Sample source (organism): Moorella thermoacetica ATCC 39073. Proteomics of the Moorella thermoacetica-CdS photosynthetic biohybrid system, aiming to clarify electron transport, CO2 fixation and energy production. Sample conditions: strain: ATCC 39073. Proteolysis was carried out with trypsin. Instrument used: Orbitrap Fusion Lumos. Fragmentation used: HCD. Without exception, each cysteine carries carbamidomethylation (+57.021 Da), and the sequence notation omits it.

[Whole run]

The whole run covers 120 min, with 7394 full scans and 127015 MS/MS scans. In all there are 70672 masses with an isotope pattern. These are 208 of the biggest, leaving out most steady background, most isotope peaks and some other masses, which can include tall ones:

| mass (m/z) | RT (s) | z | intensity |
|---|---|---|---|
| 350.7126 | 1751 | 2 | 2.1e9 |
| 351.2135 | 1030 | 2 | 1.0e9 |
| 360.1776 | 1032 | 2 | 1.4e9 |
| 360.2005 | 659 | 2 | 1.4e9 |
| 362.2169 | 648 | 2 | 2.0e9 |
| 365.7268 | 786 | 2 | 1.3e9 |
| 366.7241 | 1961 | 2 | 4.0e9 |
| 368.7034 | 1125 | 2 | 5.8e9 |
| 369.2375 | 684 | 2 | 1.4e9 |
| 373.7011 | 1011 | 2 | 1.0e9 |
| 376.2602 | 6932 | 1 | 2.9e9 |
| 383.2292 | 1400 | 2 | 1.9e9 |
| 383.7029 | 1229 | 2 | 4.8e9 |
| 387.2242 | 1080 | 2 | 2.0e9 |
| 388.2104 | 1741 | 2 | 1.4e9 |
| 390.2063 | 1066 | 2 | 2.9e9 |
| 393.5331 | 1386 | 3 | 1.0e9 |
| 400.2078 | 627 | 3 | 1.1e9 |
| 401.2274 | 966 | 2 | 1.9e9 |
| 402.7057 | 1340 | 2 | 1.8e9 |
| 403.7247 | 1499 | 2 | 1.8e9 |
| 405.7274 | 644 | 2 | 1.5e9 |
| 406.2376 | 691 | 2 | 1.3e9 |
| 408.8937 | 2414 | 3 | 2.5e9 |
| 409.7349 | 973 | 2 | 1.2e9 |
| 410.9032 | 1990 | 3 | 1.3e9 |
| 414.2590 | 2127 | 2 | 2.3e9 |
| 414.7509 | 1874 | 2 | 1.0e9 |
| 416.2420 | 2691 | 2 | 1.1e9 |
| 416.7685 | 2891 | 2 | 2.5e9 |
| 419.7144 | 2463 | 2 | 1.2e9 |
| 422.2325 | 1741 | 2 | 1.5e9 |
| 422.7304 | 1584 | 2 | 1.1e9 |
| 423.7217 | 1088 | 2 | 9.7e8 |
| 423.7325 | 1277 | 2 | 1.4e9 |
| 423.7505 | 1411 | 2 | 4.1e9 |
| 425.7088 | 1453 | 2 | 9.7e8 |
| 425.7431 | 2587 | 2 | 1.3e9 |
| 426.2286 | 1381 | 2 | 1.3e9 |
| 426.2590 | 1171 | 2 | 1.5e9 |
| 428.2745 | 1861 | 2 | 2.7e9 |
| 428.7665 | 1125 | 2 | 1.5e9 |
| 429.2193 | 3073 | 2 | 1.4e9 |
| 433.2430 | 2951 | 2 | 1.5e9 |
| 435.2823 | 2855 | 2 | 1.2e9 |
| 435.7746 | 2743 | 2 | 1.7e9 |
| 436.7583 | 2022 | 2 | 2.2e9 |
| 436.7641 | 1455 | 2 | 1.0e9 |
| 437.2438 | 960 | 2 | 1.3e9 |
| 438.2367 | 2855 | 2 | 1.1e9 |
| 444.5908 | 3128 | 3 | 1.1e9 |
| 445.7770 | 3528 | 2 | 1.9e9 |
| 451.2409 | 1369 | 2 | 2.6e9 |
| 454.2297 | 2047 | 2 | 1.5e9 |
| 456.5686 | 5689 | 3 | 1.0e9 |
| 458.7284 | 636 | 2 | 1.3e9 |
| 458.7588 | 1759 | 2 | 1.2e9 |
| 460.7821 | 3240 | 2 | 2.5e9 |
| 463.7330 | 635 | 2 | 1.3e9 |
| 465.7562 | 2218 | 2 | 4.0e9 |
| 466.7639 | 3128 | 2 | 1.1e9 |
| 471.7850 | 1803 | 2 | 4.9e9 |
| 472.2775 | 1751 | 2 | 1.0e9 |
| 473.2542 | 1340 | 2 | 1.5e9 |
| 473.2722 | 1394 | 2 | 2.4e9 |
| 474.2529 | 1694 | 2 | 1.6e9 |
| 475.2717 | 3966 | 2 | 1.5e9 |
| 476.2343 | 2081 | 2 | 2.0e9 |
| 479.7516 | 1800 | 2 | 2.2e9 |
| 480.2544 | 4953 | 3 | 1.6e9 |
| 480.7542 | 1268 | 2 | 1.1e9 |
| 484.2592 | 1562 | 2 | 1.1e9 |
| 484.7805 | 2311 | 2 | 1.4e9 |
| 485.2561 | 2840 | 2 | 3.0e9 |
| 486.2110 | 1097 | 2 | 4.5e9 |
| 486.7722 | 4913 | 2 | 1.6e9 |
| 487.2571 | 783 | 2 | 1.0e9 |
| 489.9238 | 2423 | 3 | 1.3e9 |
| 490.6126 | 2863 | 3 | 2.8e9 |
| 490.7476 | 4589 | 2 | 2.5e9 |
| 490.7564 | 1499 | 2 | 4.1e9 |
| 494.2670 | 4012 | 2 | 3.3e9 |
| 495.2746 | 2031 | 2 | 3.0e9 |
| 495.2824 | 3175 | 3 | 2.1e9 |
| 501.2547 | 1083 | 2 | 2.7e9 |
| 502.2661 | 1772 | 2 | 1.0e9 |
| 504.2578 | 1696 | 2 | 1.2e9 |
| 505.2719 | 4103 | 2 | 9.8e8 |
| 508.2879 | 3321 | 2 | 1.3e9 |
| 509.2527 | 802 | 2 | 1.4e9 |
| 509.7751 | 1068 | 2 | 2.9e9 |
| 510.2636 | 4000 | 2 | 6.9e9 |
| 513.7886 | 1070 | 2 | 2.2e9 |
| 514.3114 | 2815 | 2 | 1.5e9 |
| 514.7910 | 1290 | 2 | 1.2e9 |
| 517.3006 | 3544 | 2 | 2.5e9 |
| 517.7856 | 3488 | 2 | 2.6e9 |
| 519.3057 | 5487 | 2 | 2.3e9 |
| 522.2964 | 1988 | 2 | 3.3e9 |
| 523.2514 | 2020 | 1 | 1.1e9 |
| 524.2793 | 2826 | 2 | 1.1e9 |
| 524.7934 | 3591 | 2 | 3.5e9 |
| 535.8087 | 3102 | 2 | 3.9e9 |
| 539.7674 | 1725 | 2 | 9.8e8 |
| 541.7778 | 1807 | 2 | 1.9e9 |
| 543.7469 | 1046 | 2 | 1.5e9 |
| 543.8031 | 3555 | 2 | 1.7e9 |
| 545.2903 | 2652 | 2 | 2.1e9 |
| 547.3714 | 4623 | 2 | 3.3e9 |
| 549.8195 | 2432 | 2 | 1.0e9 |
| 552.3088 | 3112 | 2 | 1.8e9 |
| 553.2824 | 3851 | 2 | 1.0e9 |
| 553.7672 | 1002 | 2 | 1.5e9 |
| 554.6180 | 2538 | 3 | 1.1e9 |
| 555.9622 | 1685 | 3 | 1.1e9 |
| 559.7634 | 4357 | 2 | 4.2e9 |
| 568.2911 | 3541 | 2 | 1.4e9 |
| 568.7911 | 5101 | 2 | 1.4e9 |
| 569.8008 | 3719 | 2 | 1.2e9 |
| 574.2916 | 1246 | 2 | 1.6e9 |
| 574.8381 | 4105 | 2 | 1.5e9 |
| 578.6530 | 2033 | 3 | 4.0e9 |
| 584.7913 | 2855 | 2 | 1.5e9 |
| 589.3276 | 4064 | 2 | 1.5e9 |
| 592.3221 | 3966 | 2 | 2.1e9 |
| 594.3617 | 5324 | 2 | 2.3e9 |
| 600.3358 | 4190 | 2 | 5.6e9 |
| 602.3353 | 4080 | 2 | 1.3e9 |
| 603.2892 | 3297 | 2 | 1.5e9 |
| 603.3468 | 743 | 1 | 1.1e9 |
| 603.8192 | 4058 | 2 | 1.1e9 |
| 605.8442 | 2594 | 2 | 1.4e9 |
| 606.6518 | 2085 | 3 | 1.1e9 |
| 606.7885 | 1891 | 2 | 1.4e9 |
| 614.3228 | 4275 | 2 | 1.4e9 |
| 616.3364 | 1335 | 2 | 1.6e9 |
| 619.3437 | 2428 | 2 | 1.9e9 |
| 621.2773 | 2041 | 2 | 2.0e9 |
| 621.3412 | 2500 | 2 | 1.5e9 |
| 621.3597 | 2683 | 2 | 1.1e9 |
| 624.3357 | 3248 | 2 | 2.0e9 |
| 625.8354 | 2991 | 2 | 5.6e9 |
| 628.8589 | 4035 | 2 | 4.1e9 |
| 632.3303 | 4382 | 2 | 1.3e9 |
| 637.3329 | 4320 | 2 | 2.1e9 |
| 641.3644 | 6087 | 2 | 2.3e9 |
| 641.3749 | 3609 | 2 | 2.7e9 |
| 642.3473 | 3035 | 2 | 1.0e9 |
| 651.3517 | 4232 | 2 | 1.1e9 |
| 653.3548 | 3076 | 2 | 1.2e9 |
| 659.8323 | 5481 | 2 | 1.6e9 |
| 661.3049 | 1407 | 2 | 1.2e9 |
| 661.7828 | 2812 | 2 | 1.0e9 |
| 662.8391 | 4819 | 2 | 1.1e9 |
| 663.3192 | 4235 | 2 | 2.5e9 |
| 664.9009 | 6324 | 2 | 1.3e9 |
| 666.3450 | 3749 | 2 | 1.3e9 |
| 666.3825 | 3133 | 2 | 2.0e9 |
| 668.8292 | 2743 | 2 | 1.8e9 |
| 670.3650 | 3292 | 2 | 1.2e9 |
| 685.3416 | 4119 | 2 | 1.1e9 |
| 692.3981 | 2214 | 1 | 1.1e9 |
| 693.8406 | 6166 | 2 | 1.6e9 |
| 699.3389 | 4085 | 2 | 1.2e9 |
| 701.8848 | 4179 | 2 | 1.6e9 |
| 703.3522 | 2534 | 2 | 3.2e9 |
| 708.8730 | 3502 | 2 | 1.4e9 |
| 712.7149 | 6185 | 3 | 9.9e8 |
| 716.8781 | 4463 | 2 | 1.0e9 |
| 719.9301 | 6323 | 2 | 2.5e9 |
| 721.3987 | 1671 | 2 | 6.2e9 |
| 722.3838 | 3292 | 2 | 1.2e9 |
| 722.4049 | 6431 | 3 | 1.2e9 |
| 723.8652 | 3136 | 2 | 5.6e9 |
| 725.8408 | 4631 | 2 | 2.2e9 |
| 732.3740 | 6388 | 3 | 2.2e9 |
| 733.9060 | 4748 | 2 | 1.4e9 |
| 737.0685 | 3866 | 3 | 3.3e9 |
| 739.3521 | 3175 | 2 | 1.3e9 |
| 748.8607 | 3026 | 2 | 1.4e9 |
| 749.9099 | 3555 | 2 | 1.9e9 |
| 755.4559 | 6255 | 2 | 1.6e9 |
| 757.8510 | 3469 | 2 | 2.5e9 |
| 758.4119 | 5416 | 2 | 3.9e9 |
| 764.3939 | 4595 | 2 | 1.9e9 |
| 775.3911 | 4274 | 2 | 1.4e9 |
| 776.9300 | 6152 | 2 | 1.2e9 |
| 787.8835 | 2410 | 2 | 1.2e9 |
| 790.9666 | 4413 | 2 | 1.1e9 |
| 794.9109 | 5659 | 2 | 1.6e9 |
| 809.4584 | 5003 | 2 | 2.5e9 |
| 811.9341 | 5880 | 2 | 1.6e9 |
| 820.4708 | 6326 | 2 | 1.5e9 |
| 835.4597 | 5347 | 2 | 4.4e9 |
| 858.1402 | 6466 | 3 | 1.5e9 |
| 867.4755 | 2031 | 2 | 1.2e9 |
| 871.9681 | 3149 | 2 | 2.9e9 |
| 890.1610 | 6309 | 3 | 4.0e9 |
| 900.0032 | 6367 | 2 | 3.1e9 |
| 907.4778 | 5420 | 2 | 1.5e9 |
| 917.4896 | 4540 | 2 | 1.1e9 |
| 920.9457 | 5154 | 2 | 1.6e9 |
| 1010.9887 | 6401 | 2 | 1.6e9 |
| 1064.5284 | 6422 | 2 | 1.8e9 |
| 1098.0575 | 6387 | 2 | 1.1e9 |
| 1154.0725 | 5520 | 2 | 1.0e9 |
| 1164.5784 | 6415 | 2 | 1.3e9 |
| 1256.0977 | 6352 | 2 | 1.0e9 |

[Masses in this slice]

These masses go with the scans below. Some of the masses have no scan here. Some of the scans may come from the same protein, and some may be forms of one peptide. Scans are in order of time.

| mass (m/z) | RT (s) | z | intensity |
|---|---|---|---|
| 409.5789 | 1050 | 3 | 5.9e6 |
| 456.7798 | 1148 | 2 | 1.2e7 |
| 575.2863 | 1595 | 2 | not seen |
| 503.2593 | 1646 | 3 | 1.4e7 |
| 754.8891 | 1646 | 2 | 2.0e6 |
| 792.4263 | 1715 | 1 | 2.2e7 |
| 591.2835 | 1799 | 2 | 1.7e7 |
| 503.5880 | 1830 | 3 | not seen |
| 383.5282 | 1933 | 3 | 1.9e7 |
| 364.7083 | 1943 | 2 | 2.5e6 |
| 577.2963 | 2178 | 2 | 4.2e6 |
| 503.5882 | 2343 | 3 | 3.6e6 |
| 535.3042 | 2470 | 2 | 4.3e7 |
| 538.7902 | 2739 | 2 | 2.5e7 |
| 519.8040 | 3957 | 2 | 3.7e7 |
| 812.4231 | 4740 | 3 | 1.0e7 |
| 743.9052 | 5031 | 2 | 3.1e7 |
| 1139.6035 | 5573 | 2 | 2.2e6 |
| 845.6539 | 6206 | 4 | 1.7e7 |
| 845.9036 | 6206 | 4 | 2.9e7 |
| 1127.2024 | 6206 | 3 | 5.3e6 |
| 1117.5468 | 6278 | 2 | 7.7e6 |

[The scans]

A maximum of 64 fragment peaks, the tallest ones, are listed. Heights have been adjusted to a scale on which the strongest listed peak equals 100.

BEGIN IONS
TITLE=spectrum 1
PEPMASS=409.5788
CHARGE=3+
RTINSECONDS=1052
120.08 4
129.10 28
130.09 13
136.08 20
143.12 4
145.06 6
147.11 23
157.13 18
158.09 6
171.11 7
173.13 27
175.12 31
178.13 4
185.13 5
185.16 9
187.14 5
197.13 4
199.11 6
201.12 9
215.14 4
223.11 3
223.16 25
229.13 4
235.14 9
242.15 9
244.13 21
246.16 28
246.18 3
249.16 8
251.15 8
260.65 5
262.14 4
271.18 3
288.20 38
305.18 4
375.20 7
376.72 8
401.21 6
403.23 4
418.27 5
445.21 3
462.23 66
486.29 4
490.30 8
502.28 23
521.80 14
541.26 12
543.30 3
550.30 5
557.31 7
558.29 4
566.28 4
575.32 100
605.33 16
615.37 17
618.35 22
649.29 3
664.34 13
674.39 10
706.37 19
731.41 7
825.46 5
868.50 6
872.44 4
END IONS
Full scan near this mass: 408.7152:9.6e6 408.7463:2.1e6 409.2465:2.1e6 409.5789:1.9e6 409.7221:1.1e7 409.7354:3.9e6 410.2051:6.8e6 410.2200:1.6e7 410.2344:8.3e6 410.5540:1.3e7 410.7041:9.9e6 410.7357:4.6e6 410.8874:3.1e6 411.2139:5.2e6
Ions assigned: 147.11 (y1) | 486.29 (y10++) | 521.80 (y11++) | 185.13 (b2) | 129.10 (y1-H2O) | 130.09 (y1-NH3) | 201.12 (y2-NH3) | 157.13 (a2)
Top hit: ALAATRPALSGAK
Est. probability: 55%
Probable second peptide in the scan: SGVLSEAR [z=2] - 145.06 (b2) | 175.12 (y1) | 244.13 (b3) | 246.16 (y2) | 375.20 (y3) | 462.23 (y4) | 575.32 (y5) | 674.39 (y6) | 731.41 (y7)

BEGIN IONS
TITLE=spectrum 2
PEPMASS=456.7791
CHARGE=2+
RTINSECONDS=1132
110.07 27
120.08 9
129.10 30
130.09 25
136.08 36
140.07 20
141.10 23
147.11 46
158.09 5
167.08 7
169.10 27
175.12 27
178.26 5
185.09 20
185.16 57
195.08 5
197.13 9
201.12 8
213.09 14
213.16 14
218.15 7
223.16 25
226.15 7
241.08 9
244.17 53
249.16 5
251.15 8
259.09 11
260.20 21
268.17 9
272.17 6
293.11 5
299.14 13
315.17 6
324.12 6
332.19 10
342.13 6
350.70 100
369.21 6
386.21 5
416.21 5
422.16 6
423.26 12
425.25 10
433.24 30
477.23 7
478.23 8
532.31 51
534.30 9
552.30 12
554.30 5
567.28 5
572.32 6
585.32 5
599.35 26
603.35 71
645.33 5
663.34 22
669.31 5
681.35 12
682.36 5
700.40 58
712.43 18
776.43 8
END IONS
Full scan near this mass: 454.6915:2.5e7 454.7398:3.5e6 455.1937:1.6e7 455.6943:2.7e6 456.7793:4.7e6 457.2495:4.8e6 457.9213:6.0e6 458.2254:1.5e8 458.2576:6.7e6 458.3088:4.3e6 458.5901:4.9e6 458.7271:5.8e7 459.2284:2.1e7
Ions assigned: 147.11 (y1) | 218.15 (y2) | 332.19 (y3) | 433.24 (y4) | 532.31 (y5) | 603.35 (y6) | 700.40 (y7) | 350.70 (y7++) | 213.16 (b2) | 129.10 (y1-H2O) | 130.09 (y1-NH3) | 201.12 (y2-NH3) | 315.17 (y3-NH3) | 416.21 (y4-NH3) | 185.16 (a2) | 141.10 (int. PA-CO) | 169.10 (int. PA) | 197.13 (int. VP) | 268.17 (int. VPA) | 369.21 (int. PAVT) | 386.21 (int. AVTN) | 554.30 (int. PAVTNA)
Top hit: LVPAVTNAK
Est. probability: 99%

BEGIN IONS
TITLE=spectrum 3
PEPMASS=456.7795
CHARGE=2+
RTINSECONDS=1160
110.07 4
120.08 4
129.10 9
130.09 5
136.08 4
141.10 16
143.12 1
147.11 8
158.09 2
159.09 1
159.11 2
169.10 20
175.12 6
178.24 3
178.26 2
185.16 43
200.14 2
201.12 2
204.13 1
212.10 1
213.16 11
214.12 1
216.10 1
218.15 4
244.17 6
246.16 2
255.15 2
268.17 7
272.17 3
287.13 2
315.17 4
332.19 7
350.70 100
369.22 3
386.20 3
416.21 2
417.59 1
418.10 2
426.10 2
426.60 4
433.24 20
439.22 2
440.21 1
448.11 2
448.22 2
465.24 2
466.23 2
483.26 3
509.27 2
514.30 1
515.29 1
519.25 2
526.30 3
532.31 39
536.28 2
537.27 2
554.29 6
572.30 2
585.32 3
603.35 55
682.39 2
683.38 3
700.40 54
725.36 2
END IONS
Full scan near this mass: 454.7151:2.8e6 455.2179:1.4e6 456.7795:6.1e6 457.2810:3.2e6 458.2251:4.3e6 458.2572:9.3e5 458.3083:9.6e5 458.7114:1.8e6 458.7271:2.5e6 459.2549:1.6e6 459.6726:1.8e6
Same precursor as scan 2 and at about the same time. The peaks in common include scan 2's y1, y2, y3, y4, y5, y6, y7 and y7++.
Ions assigned: 147.11 (y1) | 218.15 (y2) | 332.19 (y3) | 433.24 (y4) | 532.31 (y5) | 603.35 (y6) | 700.40 (y7) | 350.70 (y7++) | 213.16 (b2) | 129.10 (y1-H2O) | 130.09 (y1-NH3) | 200.14 (y2-H2O) | 201.12 (y2-NH3) | 315.17 (y3-NH3) | 416.21 (y4-NH3) | 514.30 (y5-H2O) | 515.29 (y5-NH3) | 682.39 (y7-H2O) | 683.38 (y7-NH3) | 185.16 (a2) | 141.10 (int. PA-CO) | 169.10 (int. PA) | 216.10 (int. TN) | 268.17 (int. VPA) | 287.13 (int. TNA) | 386.20 (int. AVTN) | 483.26 (int. PAVTN) | 554.29 (int. PAVTNA)
Top hit: LVPAVTNAK
Est. probability: 99%

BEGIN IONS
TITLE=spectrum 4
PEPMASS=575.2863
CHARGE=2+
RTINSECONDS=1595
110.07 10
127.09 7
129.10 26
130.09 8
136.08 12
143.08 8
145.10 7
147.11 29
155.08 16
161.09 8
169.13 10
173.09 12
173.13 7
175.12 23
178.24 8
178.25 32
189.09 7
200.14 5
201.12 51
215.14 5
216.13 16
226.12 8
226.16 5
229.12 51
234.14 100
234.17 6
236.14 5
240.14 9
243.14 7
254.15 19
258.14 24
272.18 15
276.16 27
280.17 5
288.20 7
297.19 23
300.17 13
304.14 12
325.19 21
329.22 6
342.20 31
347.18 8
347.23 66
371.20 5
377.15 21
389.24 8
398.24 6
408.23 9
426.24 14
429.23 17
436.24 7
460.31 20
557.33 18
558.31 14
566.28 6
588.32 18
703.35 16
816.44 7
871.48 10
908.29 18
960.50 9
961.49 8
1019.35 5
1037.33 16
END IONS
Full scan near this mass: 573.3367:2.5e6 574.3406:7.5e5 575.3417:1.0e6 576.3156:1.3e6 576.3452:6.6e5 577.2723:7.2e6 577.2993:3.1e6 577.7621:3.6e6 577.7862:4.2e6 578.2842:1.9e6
Ions assigned: 175.12 (y1) | 288.20 (y2) | 588.32 (y4) | 703.35 (y5) | 816.44 (y6) | 960.50 (y8) | 189.09 (b2) | 161.09 (a2) | 566.28 (precursor-NH3++) | 110.07 (imm H) | 136.08 (imm Y)
Top hit: STGSLDHYLR via the M+1 peak
Est. probability: 75%

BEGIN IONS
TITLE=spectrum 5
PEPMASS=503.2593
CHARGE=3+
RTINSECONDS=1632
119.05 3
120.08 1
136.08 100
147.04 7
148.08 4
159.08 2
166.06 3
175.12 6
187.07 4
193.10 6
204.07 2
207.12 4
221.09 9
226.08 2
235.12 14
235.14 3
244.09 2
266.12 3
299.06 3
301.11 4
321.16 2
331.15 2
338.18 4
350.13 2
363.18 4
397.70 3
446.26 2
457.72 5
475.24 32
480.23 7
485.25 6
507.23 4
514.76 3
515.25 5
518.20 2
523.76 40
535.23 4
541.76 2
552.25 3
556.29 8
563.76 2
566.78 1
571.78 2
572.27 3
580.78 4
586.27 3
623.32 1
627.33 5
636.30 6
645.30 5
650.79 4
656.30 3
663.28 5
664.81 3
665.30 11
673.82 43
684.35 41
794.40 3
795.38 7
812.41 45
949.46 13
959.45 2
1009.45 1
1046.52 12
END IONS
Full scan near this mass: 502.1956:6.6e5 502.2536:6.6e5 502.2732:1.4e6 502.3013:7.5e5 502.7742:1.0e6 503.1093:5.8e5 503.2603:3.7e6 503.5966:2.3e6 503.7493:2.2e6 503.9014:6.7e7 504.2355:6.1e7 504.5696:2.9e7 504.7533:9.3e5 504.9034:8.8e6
Ions assigned: nothing assigned
Top hit: unassigned
Several fragments fit a peptide of similar m/z: YGENPHQGAAFYR [z=3] - 175.12 (y1) | 221.09 (b2) | 338.18 (y2) | 350.13 (b3) | 485.25 (y3) | 556.29 (y4) | 627.33 (y5) | 684.35 (y6) | 812.41 (y7) | 949.46 (y8) | 1046.52 (y9)

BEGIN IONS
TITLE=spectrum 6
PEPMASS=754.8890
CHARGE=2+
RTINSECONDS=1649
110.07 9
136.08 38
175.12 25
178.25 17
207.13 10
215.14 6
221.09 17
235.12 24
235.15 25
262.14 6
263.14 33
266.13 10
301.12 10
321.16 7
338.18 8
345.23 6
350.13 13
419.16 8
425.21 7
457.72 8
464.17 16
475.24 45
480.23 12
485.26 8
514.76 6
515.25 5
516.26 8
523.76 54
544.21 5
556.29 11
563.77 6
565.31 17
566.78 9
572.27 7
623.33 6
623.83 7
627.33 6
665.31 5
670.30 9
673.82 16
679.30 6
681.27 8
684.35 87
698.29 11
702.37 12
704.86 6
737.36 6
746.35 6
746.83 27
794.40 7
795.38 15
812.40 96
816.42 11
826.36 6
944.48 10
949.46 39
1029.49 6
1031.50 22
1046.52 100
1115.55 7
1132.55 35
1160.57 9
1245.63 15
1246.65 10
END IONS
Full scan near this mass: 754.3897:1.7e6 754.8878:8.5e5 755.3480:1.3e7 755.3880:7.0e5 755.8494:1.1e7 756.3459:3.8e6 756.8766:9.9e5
Ions assigned: 175.12 (y1) | 345.23 (y3) | 565.31 (y5) | 702.37 (y6) | 816.42 (y7) | 944.48 (y8) | 1031.50 (y9) | 516.26 (y9++) | 1132.55 (y10) | 566.78 (y10++) | 1245.63 (y11) | 623.33 (y11++) | 704.86 (y12++) | 263.14 (b2) | 235.15 (a2) | 110.07 (imm H) | 136.08 (imm Y) | 623.83 (y11++ M+1)
Top hit: VYITSQNHGYAVR via the M+1 peak
Est. probability: 99%

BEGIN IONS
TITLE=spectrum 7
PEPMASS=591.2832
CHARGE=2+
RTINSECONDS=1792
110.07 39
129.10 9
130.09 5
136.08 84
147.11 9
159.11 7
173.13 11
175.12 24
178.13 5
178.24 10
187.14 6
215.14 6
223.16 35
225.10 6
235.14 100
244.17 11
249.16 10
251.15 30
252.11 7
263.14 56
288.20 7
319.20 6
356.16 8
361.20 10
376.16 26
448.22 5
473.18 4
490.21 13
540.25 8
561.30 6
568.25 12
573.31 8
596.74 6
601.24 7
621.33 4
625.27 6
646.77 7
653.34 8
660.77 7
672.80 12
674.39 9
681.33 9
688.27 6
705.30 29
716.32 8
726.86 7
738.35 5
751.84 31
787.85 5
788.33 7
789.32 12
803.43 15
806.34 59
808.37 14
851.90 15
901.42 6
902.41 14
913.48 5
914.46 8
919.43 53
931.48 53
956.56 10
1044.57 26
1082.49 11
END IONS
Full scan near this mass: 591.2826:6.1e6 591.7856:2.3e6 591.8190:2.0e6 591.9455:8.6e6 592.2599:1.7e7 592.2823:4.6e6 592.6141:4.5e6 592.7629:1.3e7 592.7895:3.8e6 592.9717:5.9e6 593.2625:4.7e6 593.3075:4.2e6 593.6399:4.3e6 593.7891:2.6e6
Ions assigned: 376.16 (y3) | 490.21 (y4) | 705.30 (y6) | 806.34 (y7) | 919.43 (y8) | 1082.49 (y9) | 263.14 (b2) | 473.18 (y4-NH3) | 601.24 (y5-NH3) | 688.27 (y6-NH3) | 788.33 (y7-H2O) | 789.32 (y7-NH3) | 901.42 (y8-H2O) | 902.41 (y8-NH3) | 235.14 (a2) | 187.14 (int. IT-CO) | 215.14 (int. IT) | 252.11 (int. NH) | 110.07 (imm H) | 136.08 (imm Y)
Top hit: VYITSQNHGY
Est. probability: 99%

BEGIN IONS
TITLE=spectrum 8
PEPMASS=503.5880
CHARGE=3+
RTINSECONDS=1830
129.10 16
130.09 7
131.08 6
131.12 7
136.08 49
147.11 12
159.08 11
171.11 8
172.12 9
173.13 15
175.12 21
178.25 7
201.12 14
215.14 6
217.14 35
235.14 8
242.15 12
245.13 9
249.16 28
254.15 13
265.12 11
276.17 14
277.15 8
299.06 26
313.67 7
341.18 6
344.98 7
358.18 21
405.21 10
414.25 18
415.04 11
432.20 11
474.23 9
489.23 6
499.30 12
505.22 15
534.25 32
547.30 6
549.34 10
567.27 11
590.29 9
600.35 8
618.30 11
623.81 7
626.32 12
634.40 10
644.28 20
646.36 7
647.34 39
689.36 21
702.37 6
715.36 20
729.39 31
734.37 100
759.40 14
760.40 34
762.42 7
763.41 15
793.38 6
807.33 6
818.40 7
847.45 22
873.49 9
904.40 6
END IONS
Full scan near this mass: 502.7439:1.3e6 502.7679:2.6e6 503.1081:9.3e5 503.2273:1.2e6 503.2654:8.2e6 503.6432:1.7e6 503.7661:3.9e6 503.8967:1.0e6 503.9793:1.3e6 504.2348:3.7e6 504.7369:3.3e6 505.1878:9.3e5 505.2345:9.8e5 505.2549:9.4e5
Ions assigned: 175.12 (y1) | 702.37 (y6) | 567.27 (y10++) | 623.81 (y11++) | 245.13 (b2-H2O) | 235.14 (a2) | 136.08 (imm Y)
Top hit: VYITSQN(+0.98)HGYAVR
Est. probability: 40%
Alternative assignments: VYITSQ(+0.98)NHGYAVR (confidence 15%); MIYLNNAATSWPK (confidence 10%)

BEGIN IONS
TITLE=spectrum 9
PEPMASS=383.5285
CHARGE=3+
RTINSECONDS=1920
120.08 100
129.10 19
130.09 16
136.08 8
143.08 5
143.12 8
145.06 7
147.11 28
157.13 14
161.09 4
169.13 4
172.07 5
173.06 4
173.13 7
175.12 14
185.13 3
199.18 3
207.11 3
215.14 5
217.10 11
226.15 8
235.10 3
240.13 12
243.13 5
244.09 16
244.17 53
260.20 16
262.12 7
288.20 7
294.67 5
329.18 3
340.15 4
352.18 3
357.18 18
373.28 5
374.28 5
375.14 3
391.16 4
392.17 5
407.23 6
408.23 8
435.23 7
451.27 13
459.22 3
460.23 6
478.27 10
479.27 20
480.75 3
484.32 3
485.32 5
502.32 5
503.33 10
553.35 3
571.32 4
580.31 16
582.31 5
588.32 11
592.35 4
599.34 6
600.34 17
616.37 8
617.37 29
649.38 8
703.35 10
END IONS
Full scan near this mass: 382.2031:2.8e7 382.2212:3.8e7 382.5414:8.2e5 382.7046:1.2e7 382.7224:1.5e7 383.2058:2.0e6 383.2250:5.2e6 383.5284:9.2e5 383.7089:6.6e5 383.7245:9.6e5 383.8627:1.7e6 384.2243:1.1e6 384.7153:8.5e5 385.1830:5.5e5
Ions assigned: 175.12 (y1) | 288.20 (y2) | 451.27 (y3) | 588.32 (y4) | 294.67 (y4++) | 703.35 (y5) | 352.18 (y5++) | 480.75 (y8++) | 161.09 (a2) | 136.08 (imm Y)
Top hit: STGSLDHYLR
Est. probability: 90%

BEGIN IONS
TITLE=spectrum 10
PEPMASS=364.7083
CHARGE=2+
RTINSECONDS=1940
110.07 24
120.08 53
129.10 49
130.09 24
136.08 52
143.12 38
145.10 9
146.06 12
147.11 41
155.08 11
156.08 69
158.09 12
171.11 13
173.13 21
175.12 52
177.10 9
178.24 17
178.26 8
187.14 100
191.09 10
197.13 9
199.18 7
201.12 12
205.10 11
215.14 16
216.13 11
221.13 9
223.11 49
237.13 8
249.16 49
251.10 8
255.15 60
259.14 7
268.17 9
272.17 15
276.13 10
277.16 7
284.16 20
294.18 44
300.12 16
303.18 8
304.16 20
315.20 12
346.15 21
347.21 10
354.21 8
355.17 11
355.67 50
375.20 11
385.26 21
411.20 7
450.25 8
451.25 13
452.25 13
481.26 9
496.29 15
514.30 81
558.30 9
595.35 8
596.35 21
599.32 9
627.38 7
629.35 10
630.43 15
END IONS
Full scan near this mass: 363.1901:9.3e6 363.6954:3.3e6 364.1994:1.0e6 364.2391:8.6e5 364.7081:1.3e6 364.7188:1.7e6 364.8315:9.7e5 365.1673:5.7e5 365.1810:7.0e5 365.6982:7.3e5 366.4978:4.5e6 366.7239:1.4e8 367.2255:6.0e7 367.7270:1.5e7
Ions assigned: 156.08 (y1) | 255.15 (y2) | 354.21 (y3) | 558.30 (y5) | 629.35 (y6) | 171.11 (b2) | 375.20 (b4) | 237.13 (y2-H2O) | 143.12 (a2) | 276.13 (int. AGF) | 304.16 (int. GFV) | 110.07 (imm H) | 120.08 (imm F)
Top hit: VAGFVVH
Est. probability: 95%

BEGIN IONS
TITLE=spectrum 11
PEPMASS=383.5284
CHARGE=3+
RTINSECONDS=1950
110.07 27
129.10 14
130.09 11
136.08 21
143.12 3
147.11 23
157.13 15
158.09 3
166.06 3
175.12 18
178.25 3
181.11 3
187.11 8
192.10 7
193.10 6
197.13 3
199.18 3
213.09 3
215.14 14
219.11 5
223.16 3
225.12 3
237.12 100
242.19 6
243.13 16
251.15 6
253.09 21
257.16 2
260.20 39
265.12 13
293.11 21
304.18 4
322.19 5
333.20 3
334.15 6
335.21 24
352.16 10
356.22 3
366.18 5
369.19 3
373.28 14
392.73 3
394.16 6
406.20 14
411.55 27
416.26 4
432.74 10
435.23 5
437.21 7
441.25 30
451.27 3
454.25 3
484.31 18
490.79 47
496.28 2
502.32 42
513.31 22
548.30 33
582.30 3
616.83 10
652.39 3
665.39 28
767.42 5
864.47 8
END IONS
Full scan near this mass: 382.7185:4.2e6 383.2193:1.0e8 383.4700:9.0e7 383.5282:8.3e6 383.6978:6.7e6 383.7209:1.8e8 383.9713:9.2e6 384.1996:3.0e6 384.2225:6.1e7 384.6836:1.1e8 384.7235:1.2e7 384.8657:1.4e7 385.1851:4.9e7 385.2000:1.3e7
Ions assigned: 175.12 (y1) | 451.27 (y3) | 158.09 (y1-NH3) | 110.07 (imm H) | 136.08 (imm Y)
Top hit: STGSLDHYLR
Est. probability: 60%

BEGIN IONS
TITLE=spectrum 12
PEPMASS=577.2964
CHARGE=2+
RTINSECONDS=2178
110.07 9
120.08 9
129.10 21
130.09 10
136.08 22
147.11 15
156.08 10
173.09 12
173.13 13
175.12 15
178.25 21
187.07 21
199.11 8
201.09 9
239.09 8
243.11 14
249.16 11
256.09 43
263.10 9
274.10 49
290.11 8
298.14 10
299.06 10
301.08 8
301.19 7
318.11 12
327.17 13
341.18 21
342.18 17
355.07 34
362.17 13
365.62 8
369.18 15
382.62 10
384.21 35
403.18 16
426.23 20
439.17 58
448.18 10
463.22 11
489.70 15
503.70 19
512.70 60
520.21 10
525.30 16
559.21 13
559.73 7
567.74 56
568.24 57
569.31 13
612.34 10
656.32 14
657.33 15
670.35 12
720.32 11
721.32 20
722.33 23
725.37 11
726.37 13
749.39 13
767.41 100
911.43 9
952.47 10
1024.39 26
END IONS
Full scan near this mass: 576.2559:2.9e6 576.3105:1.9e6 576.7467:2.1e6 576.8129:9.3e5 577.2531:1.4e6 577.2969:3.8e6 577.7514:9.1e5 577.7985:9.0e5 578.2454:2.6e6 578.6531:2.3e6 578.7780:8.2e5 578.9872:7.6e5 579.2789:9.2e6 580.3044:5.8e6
Ions assigned: 156.08 (y1) | 243.11 (y2) | 342.18 (y3) | 670.35 (y7) | 767.41 (y8) | 384.21 (y8++) | 187.07 (b2) | 274.10 (b3) | 749.39 (y8-H2O) | 256.09 (b3-H2O) | 369.18 (b4-H2O) | 327.17 (int. PTGA) | 426.23 (int. PTGAV) | 525.30 (int. PTGAVV) | 110.07 (imm H)
Top hit: ADSLPTGAVVSH
Est. probability: 99%

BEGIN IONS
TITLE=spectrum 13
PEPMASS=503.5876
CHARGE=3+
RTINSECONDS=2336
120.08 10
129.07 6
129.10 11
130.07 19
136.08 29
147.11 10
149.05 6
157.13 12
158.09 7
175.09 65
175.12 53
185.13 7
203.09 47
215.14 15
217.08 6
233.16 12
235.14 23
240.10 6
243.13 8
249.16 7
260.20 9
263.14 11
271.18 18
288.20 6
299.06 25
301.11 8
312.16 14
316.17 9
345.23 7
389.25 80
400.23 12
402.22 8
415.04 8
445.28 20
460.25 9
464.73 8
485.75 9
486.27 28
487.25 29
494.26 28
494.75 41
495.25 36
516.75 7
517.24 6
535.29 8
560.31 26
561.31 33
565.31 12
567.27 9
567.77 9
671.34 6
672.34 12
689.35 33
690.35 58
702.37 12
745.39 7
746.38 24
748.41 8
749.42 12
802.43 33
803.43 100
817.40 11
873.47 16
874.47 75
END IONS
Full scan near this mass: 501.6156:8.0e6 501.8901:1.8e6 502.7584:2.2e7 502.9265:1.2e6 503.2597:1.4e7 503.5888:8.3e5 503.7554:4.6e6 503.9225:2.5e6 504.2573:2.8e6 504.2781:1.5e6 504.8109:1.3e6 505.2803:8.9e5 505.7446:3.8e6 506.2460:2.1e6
Ions assigned: 175.12 (y1) | 345.23 (y3) | 565.31 (y5) | 702.37 (y6) | 817.40 (y7) | 516.75 (y9++) | 567.27 (y10++) | 263.14 (b2) | 158.09 (y1-NH3) | 235.14 (a2) | 136.08 (imm Y) | 567.77 (y10++ M+1)
Top hit: VYITSQN(+0.98)HGYAVR
Est. probability: 85%

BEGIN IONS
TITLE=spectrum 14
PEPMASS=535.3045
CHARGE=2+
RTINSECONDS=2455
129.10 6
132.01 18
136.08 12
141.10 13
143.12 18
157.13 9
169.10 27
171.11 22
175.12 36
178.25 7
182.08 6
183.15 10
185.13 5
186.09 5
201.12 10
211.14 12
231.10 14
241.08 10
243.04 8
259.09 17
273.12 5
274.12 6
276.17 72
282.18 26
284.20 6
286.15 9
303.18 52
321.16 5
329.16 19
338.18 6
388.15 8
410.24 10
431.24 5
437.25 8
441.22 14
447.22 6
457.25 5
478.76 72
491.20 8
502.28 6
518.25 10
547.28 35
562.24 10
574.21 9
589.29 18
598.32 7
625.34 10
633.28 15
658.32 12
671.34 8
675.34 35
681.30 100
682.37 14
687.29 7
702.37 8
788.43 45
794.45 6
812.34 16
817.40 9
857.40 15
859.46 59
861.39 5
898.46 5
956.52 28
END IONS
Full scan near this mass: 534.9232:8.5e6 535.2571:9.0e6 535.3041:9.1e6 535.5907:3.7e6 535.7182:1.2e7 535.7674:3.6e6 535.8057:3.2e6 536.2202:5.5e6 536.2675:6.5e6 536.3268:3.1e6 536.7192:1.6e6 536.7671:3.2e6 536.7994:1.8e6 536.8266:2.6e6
Ions assigned: 175.12 (y1) | 276.17 (y2) | 547.28 (y5) | 675.34 (y6) | 788.43 (y7) | 859.46 (y8) | 956.52 (y9) | 478.76 (y9++) | 211.14 (b2) | 282.18 (b3) | 794.45 (b8) | 658.32 (y6-NH3) | 183.15 (a2) | 141.10 (int. PA-CO) | 157.13 (int. AL-CO) | 169.10 (int. PA) | 185.13 (int. AL) | 186.09 (int. QG) | 410.24 (int. PALQ)
Top hit: IPALQGVDTR
Est. probability: 99%

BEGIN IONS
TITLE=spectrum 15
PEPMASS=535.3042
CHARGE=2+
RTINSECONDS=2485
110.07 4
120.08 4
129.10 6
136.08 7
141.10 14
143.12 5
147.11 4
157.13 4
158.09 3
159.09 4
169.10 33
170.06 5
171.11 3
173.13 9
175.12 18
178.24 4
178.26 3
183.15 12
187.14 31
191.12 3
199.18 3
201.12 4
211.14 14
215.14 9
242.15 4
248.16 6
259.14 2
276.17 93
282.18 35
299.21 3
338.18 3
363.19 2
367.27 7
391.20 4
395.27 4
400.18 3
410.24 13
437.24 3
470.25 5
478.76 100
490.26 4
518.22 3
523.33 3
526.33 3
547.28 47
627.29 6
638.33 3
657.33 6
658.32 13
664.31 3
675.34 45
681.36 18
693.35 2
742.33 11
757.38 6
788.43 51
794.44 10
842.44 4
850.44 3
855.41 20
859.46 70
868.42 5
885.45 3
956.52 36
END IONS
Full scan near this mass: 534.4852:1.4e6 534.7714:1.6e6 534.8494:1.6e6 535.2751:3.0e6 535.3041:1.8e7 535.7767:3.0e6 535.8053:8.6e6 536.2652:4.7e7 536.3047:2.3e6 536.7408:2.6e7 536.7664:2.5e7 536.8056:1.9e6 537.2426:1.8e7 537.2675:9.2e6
The same precursor as scan 14 and at about the same time. The peaks in common include scan 14's y1, y2, y5, y6, y7, y8, y9 and y9++.
Ions assigned: 175.12 (y1) | 276.17 (y2) | 391.20 (y3) | 490.26 (y4) | 547.28 (y5) | 675.34 (y6) | 338.18 (y6++) | 788.43 (y7) | 859.46 (y8) | 956.52 (y9) | 478.76 (y9++) | 211.14 (b2) | 282.18 (b3) | 395.27 (b4) | 523.33 (b5) | 794.44 (b8) | 158.09 (y1-NH3) | 259.14 (y2-NH3) | 657.33 (y6-H2O) | 658.32 (y6-NH3) | 842.44 (y8-NH3) | 470.25 (y9-NH3++) | 183.15 (a2) | 367.27 (a4) | 141.10 (int. PA-CO) | 169.10 (int. PA) | 242.15 (int. LQ) | 400.18 (int. QGVD) | 410.24 (int. PALQ)
Top hit: IPALQGVDTR
Est. probability: 99%

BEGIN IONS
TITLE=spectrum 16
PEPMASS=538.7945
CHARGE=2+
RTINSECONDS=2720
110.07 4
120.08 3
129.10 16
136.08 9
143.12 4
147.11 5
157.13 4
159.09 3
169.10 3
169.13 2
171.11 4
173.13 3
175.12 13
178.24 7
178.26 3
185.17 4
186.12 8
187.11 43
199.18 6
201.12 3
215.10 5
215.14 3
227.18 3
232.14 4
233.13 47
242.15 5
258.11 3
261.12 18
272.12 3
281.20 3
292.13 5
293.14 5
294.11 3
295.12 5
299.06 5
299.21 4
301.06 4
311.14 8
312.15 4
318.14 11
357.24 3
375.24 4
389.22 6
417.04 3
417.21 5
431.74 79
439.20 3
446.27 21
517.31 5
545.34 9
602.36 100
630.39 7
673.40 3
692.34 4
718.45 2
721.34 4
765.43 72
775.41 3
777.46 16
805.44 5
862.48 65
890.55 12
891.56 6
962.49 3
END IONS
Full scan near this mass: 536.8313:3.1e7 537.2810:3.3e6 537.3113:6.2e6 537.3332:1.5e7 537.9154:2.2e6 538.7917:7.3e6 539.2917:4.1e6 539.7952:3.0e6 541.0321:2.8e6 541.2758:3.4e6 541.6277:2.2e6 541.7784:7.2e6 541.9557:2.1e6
Ions assigned: 175.12 (y1) | 375.24 (y3) | 446.27 (y4) | 545.34 (y5) | 602.36 (y6) | 765.43 (y7) | 862.48 (y8) | 431.74 (y8++) | 215.10 (b2) | 187.11 (a2) | 143.12 (int. VA-CO) | 171.11 (int. VA) | 173.13 (int. TV-CO) | 201.12 (int. TV) | 233.13 (int. PY-CO) | 261.12 (int. PY) | 318.14 (int. PYG) | 136.08 (imm Y)
Top hit: DVPYGVATVR
Est. probability: 90%

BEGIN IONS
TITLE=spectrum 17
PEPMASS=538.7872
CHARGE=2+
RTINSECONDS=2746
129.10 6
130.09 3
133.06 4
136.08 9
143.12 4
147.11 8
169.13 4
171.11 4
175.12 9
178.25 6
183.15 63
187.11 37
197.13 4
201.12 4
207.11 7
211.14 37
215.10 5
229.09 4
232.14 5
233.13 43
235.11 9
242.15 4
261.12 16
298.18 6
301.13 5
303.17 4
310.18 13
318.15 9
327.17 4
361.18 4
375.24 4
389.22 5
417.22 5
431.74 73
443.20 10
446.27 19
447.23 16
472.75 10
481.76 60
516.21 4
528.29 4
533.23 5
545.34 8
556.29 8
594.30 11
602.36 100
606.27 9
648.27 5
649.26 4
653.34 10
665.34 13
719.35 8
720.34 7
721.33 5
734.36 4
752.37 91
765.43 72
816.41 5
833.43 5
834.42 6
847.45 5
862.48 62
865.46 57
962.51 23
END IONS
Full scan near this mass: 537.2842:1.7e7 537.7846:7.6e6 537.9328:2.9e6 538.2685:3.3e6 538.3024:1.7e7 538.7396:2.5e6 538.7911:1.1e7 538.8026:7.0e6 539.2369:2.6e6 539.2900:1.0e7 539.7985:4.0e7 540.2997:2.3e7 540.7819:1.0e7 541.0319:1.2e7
Same precursor as scan 16 and at about the same time. Recurring here: that scan's y1, y3, y4, y5, y6, y7, y8 and y8++.
Ions assigned: 175.12 (y1) | 375.24 (y3) | 446.27 (y4) | 545.34 (y5) | 602.36 (y6) | 765.43 (y7) | 862.48 (y8) | 431.74 (y8++) | 215.10 (b2) | 187.11 (a2) | 318.15 (int. PYG) | 417.22 (int. VPYG) | 136.08 (imm Y)
Top hit: DVPYGVATVR
Est. probability: 90%
Probable second peptide in the scan: LPLSAFHYK [z=2] - 147.11 (y1) | 211.14 (b2) | 310.18 (y2) | 447.23 (y3) | 594.30 (y4) | 665.34 (y5) | 752.37 (y6) | 865.46 (y7) | 962.51 (y8)

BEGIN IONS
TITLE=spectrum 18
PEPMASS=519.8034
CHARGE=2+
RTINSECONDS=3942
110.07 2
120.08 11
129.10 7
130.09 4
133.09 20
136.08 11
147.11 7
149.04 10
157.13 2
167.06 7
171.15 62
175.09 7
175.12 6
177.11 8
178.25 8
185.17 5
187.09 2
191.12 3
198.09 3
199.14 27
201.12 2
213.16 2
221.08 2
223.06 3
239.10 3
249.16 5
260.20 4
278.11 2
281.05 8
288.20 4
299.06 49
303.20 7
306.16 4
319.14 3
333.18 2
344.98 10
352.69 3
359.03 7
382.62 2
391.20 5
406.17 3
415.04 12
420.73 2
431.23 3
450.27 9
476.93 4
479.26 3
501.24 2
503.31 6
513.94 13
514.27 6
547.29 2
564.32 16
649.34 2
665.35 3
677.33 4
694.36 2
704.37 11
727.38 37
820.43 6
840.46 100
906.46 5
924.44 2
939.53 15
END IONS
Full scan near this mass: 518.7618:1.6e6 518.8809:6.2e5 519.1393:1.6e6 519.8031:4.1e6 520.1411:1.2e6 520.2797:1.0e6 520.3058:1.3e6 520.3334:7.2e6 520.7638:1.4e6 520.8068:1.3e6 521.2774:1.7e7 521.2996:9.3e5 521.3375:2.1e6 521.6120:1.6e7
Ions assigned: 147.11 (y1) | 303.20 (y3) | 450.27 (y4) | 564.32 (y5) | 727.38 (y6) | 840.46 (y7) | 420.73 (y7++) | 939.53 (y8) | 199.14 (b2) | 129.10 (y1-H2O) | 130.09 (y1-NH3) | 547.29 (y5-NH3) | 171.15 (a2) | 185.17 (int. VL-CO) | 213.16 (int. VL) | 278.11 (int. YN) | 319.14 (int. NFG) | 120.08 (imm F) | 136.08 (imm Y)
Top hit: VVLYNFGVK
Est. probability: 99%

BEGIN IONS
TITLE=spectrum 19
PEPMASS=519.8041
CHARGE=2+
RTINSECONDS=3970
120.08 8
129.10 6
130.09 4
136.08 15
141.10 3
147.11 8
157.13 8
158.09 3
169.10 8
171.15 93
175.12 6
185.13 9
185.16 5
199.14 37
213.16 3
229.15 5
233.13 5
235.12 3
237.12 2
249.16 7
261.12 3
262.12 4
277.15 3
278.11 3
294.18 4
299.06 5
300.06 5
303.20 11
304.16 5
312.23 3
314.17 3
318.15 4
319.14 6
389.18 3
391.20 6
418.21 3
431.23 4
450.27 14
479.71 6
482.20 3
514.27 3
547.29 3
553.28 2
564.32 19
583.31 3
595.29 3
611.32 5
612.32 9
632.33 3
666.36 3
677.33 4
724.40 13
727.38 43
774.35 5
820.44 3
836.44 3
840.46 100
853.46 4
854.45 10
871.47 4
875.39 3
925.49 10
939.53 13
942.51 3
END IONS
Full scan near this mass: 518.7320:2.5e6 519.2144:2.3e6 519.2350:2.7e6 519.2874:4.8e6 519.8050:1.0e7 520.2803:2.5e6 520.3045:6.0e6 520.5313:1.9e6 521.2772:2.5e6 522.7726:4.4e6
Same precursor as scan 18 and at about the same time. The peaks in common include that scan's b2, y1, y3, y4, y5, y6, y7 and y8.
Ions assigned: 147.11 (y1) | 303.20 (y3) | 450.27 (y4) | 564.32 (y5) | 727.38 (y6) | 840.46 (y7) | 939.53 (y8) | 199.14 (b2) | 312.23 (b3) | 129.10 (y1-H2O) | 130.09 (y1-NH3) | 229.15 (y2-NH3) | 547.29 (y5-NH3) | 171.15 (a2) | 185.16 (int. VL-CO) | 213.16 (int. VL) | 249.16 (int. LY-CO) | 262.12 (int. NF) | 277.15 (int. LY) | 278.11 (int. YN) | 319.14 (int. NFG) | 391.20 (int. LYN) | 418.21 (int. NFGV) | 482.20 (int. YNFG) | 120.08 (imm F) | 136.08 (imm Y)
Top hit: VVLYNFGVK
Est. probability: 99%

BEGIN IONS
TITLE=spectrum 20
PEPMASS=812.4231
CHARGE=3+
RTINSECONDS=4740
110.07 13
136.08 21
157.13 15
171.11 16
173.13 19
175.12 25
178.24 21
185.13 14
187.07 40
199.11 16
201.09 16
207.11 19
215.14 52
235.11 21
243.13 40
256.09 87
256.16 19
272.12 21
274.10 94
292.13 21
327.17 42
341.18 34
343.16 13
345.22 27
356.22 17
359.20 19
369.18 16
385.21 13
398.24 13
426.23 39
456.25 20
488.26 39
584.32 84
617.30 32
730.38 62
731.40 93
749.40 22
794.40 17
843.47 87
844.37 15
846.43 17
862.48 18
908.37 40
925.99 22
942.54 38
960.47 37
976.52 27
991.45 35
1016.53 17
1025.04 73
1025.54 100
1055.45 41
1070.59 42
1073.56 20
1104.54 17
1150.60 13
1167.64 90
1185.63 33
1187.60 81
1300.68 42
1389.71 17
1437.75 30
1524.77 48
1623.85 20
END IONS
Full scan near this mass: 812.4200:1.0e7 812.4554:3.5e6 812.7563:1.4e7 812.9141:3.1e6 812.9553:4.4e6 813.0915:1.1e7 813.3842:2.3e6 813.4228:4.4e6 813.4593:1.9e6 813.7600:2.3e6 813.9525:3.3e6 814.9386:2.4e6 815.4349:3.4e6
Relative to scan 12, the neutral mass is about 1281.67 Da heavier. The peaks in common include that scan's b2 and b3. Shifted by that mass, divided by the ion's charge: scan 12's y1 to 1437.75 (y13 here), y2 to 1524.77 (y14 here), y3 to 1623.85 (y15 here), y8++ to 1025.04 (y20++ here).
Ions assigned: 175.12 (y1) | 345.22 (y3) | 731.40 (y7) | 846.43 (y8) | 960.47 (y9) | 1073.56 (y10) | 1187.60 (y11) | 1300.68 (y12) | 1437.75 (y13) | 1524.77 (y14) | 1623.85 (y15) | 925.99 (y18++) | 976.52 (y19++) | 1025.04 (y20++) | 187.07 (b2) | 274.10 (b3) | 1016.53 (y20-NH3++) | 256.09 (b3-H2O) | 369.18 (b4-H2O) | 794.40 (b9-H2O) | 327.17 (int. PTGA) | 343.16 (int. LND) | 426.23 (int. PTGAV) | 110.07 (imm H) | 1025.54 (y20++ M+1)
Top hit: ADSLPTGAVVSHINLNDGTVEGLR
Est. probability: 99%

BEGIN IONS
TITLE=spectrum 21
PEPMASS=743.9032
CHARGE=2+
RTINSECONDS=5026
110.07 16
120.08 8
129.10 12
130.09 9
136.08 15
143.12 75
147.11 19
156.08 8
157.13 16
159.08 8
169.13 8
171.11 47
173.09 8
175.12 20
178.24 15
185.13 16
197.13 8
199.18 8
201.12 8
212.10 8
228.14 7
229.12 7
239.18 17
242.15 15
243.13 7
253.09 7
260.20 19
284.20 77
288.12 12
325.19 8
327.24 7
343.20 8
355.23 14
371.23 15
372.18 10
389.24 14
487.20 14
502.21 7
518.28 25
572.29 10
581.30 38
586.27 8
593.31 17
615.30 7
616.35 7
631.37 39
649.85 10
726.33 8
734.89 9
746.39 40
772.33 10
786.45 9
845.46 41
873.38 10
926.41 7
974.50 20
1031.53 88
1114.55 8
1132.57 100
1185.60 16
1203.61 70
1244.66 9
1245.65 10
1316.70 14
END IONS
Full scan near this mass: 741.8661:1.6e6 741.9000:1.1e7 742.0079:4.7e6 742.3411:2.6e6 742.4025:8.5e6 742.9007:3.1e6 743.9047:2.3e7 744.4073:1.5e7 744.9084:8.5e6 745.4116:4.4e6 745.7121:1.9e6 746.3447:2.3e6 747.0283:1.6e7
Ions assigned: 147.11 (y1) | 260.20 (y2) | 389.24 (y3) | 518.28 (y4) | 631.37 (y5) | 746.39 (y6) | 845.46 (y7) | 974.50 (y8) | 1031.53 (y9) | 1132.57 (y10) | 1203.61 (y11) | 1316.70 (y12) | 171.11 (b2) | 284.20 (b3) | 355.23 (b4) | 129.10 (y1-H2O) | 130.09 (y1-NH3) | 371.23 (y3-H2O) | 1185.60 (y11-H2O) | 593.31 (y11-H2O++) | 649.85 (y12-H2O++) | 143.12 (a2) | 327.24 (a4) | 157.13 (int. LA-CO) | 159.08 (int. TG) | 173.09 (int. AT) | 185.13 (int. LA) | 201.12 (int. EV-CO) | 229.12 (int. EV) | 243.13 (int. LE) | 288.12 (int. TGE) | 343.20 (int. LATG) | 372.18 (int. LEE) | 487.20 (int. DLEE)
Top hit: GILATGEVDLEEIK
Est. probability: 99%

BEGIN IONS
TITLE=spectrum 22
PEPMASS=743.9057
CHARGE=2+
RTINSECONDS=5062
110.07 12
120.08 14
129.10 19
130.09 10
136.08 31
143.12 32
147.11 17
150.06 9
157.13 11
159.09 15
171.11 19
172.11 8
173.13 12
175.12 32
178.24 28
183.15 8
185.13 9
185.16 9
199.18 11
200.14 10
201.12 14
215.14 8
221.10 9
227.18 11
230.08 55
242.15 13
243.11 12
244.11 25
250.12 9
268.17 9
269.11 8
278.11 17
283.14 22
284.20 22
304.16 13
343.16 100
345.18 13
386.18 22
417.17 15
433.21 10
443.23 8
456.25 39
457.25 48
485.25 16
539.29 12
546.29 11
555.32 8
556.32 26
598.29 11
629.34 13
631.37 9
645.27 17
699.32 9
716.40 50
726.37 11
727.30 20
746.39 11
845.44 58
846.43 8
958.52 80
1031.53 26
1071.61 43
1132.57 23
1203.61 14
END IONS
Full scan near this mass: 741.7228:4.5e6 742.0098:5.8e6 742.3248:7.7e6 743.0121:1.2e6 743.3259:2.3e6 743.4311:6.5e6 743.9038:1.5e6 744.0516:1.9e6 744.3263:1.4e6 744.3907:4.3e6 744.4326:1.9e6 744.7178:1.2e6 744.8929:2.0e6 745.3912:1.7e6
Same precursor as scan 21. The peaks in common include scan 21's b2, b3, y1, y5, y6, y9, y10 and y11.
Ions assigned: 147.11 (y1) | 631.37 (y5) | 746.39 (y6) | 1031.53 (y9) | 1132.57 (y10) | 1203.61 (y11) | 171.11 (b2) | 284.20 (b3) | 129.10 (y1-H2O) | 130.09 (y1-NH3) | 143.12 (a2)
Top hit: GILATGEVDLEEIK
Est. probability: 90%

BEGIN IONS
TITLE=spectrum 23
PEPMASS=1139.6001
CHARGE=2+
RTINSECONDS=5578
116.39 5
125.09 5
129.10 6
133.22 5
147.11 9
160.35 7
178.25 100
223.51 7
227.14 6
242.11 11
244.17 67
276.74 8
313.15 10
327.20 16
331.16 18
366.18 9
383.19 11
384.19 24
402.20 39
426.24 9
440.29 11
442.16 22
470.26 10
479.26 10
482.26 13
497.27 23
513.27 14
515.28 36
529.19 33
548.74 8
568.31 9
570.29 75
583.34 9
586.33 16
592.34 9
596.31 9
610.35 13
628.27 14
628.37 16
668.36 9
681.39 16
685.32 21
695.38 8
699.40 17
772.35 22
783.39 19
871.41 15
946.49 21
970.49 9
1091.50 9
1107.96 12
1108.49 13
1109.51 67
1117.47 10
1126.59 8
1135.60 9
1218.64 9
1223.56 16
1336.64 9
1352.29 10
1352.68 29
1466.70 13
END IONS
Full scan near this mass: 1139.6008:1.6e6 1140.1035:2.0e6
Ions assigned: 147.11 (y1) | 244.17 (y2) | 513.27 (y5) | 570.29 (y6) | 685.32 (y7) | 772.35 (y8) | 871.41 (y9) | 970.49 (y10) | 1126.59 (y12) | 1352.68 (y14) | 1466.70 (y15) | 331.16 (b4) | 402.20 (b5) | 515.28 (b6) | 628.37 (b7) | 699.40 (b8) | 129.10 (y1-H2O) | 227.14 (y2-NH3) | 242.11 (b3-H2O) | 313.15 (b4-H2O) | 384.19 (b5-H2O) | 497.27 (b6-H2O) | 610.35 (b7-H2O) | 681.39 (b8-H2O) | 1135.60 (b12-NH3) | 327.20 (int. AAAI) | 383.19 (int. PEGV) | 482.26 (int. PEGVV)
Top hit: STAAAILALNPEGVVVSN(+0.98)GPGDPK
Est. probability: 99%

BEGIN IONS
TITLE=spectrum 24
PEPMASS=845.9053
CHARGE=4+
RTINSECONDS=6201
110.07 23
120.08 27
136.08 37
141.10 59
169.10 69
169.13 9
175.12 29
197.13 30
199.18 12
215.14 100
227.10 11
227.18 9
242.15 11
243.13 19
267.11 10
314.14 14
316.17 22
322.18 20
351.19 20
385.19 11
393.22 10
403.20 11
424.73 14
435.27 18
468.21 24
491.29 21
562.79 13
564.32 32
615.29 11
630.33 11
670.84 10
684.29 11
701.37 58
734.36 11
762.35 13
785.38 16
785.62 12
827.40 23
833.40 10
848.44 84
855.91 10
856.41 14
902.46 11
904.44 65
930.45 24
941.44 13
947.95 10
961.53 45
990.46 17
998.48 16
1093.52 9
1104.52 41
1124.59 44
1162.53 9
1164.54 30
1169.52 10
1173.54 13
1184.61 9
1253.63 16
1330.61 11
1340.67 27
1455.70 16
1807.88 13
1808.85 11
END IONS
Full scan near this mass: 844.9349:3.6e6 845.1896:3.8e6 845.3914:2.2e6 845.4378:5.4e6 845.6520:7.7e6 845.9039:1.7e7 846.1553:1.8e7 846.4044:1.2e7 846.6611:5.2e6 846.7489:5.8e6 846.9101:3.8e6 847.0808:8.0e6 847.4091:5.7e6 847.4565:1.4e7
Ions assigned: 175.12 (y1) | 435.27 (y3) | 564.32 (y4) | 701.37 (y5) | 351.19 (y5++) | 848.44 (y6) | 424.73 (y6++) | 961.53 (y7) | 1124.59 (y8) | 562.79 (y8++) | 1253.63 (y9) | 1340.67 (y10) | 670.84 (y10++) | 1455.70 (y11) | 827.40 (y13++) | 855.91 (y14++) | 1807.88 (y15) | 904.44 (y15++) | 947.95 (y16++) | 1104.52 (y19++) | 941.44 (y24+++) | 990.46 (y25+++) | 243.13 (b2) | 1164.54 (y20-NH3++) | 322.18 (b3-H2O) | 393.22 (b4-H2O) | 734.36 (b13-H2O++) | 215.14 (a2) | 141.10 (int. PA-CO) | 169.10 (int. PA) | 227.10 (int. PE) | 267.11 (int. HE) | 314.14 (int. PES) | 316.17 (int. PAF) | 403.20 (int. PAFS) | 468.21 (int. PGPTD) | 630.33 (int. PAFSVQ) | 110.07 (imm H) | 120.08 (imm F) | 136.08 (imm Y) | 856.41 (y14++ M+1)
Top hit: ELPAFSVQYHPESSPGPTDSEYLFHEFIR via the M+1 peak
Est. probability: 98%

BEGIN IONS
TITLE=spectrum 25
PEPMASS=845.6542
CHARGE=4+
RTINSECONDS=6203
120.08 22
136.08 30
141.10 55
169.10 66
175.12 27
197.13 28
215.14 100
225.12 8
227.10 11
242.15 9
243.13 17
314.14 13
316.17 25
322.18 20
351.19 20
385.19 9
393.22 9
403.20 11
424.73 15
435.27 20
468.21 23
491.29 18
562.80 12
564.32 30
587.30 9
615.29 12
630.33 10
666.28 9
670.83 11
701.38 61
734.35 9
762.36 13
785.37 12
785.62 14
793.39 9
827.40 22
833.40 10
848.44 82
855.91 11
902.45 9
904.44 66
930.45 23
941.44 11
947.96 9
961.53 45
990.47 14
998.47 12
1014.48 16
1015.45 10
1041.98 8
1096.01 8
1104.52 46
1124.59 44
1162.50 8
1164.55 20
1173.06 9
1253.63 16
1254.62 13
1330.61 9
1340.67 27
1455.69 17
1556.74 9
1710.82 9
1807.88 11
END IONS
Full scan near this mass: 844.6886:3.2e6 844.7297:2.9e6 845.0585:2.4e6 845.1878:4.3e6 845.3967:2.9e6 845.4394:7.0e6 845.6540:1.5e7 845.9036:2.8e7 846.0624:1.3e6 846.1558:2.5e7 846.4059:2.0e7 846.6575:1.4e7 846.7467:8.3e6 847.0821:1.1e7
Ions assigned: 175.12 (y1) | 435.27 (y3) | 564.32 (y4) | 701.38 (y5) | 351.19 (y5++) | 848.44 (y6) | 424.73 (y6++) | 961.53 (y7) | 1124.59 (y8) | 562.80 (y8++) | 1253.63 (y9) | 1340.67 (y10) | 670.83 (y10++) | 1455.69 (y11) | 1556.74 (y12) | 827.40 (y13++) | 1710.82 (y14) | 855.91 (y14++) | 1807.88 (y15) | 904.44 (y15++) | 947.96 (y16++) | 1104.52 (y19++) | 1173.06 (y20++) | 941.44 (y24+++) | 990.47 (y25+++) | 243.13 (b2) | 1096.01 (y19-NH3++) | 225.12 (b2-H2O) | 322.18 (b3-H2O) | 393.22 (b4-H2O) | 734.35 (b13-H2O++) | 215.14 (a2) | 141.10 (int. PA-CO) | 169.10 (int. PA) | 227.10 (int. PE) | 314.14 (int. PES) | 316.17 (int. PAF) | 403.20 (int. PAFS) | 468.21 (int. PGPTD) | 630.33 (int. PAFSVQ) | 120.08 (imm F) | 136.08 (imm Y)
Top hit: ELPAFSVQYHPESSPGPTDSEYLFHEFIR
Est. probability: 99%

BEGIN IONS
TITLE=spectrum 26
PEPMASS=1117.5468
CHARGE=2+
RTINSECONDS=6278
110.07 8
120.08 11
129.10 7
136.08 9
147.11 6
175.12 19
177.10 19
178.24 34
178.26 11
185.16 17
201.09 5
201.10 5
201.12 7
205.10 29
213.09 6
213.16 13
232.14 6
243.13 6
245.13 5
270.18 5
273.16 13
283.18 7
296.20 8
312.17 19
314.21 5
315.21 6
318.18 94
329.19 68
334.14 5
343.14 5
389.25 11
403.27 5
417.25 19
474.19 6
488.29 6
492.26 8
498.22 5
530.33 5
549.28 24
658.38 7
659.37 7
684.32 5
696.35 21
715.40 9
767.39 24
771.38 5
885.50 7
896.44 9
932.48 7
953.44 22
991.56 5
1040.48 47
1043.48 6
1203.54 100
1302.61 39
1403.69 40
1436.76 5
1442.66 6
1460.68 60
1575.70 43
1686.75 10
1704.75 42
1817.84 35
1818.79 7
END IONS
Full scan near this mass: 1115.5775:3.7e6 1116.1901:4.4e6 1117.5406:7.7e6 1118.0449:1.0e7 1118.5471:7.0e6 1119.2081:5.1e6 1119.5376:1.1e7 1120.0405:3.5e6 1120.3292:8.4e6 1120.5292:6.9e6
Ions assigned: 175.12 (y1) | 232.14 (y2) | 329.19 (y3) | 492.26 (y4) | 549.28 (y5) | 696.35 (y6) | 767.39 (y7) | 896.44 (y8) | 953.44 (y9) | 1040.48 (y10) | 1203.54 (y11) | 1302.61 (y12) | 1460.68 (y14) | 1575.70 (y15) | 1704.75 (y16) | 1817.84 (y17) | 205.10 (b2) | 318.18 (b3) | 417.25 (b4) | 530.33 (b5) | 659.37 (b6) | 932.48 (b9) | 312.17 (y3-NH3) | 1442.66 (y14-H2O) | 1686.75 (y16-H2O) | 177.10 (a2) | 389.25 (a4) | 185.16 (int. LV-CO) | 201.09 (int. EA) | 201.12 (int. TV) | 213.16 (int. LV) | 243.13 (int. LE) | 120.08 (imm F) | 136.08 (imm Y)
Top hit: GFLVLEDGTVYSGEAFGYPGR
Est. probability: 99%

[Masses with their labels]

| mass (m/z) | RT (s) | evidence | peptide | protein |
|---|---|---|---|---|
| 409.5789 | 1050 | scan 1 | ALAATRPALSGAK (uncertain) | carA, if the peptide is right |
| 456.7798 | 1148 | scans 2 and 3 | LVPAVTNAK | carA |
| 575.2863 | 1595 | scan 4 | STGSLDHYLR via the M+1 peak (uncertain) | carA, if the peptide is right |
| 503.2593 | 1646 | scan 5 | no label | - |
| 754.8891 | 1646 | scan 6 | VYITSQNHGYAVR via the M+1 peak | carA |
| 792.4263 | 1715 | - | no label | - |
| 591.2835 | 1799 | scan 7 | VYITSQNHGY | carA |
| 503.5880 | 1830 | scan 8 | VYITSQN(+0.98)HGYAVR (only a guess) | carA, if the peptide is right |
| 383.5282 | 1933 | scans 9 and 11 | STGSLDHYLR | carA |
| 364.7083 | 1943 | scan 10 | VAGFVVH | carA |
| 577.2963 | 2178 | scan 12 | ADSLPTGAVVSH | carA |
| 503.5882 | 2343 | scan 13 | VYITSQN(+0.98)HGYAVR | carA |
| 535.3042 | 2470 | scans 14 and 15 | IPALQGVDTR | carA |
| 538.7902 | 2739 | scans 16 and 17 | DVPYGVATVR | carA |
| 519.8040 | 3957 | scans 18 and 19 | VVLYNFGVK | carA |
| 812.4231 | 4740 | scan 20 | ADSLPTGAVVSHINLNDGTVEGLR | carA |
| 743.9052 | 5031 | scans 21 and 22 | GILATGEVDLEEIK | carA |
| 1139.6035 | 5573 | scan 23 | STAAAILALNPEGVVVSN(+0.98)GPGDPK | carA |
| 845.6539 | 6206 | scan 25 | ELPAFSVQYHPESSPGPTDSEYLFHEFIR | carA |
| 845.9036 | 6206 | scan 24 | ELPAFSVQYHPESSPGPTDSEYLFHEFIR via the M+1 peak | carA |
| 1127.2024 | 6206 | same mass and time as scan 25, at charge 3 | ELPAFSVQYHPESSPGPTDSEYLFHEFIR | carA |
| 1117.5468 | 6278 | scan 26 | GFLVLEDGTVYSGEAFGYPGR | carA |

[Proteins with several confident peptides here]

- Scans 2, 3, 6, 7, 9, 10, 12, 13, 14, 15, 16, 17, 18, 19, 20, 21, 22, 23, 24, 25 and 26: 14 peptides of Carbamoyl phosphate synthase small chain (carA, Q2RK41). These scans cover residues 5-25, 77-83, 94-103, 107-116, 130-143, 157-165, 176-184, 205-238, 286-322 and 325-353 of its 361 residues. Scans 1, 4, 8 and 11 may belong here too.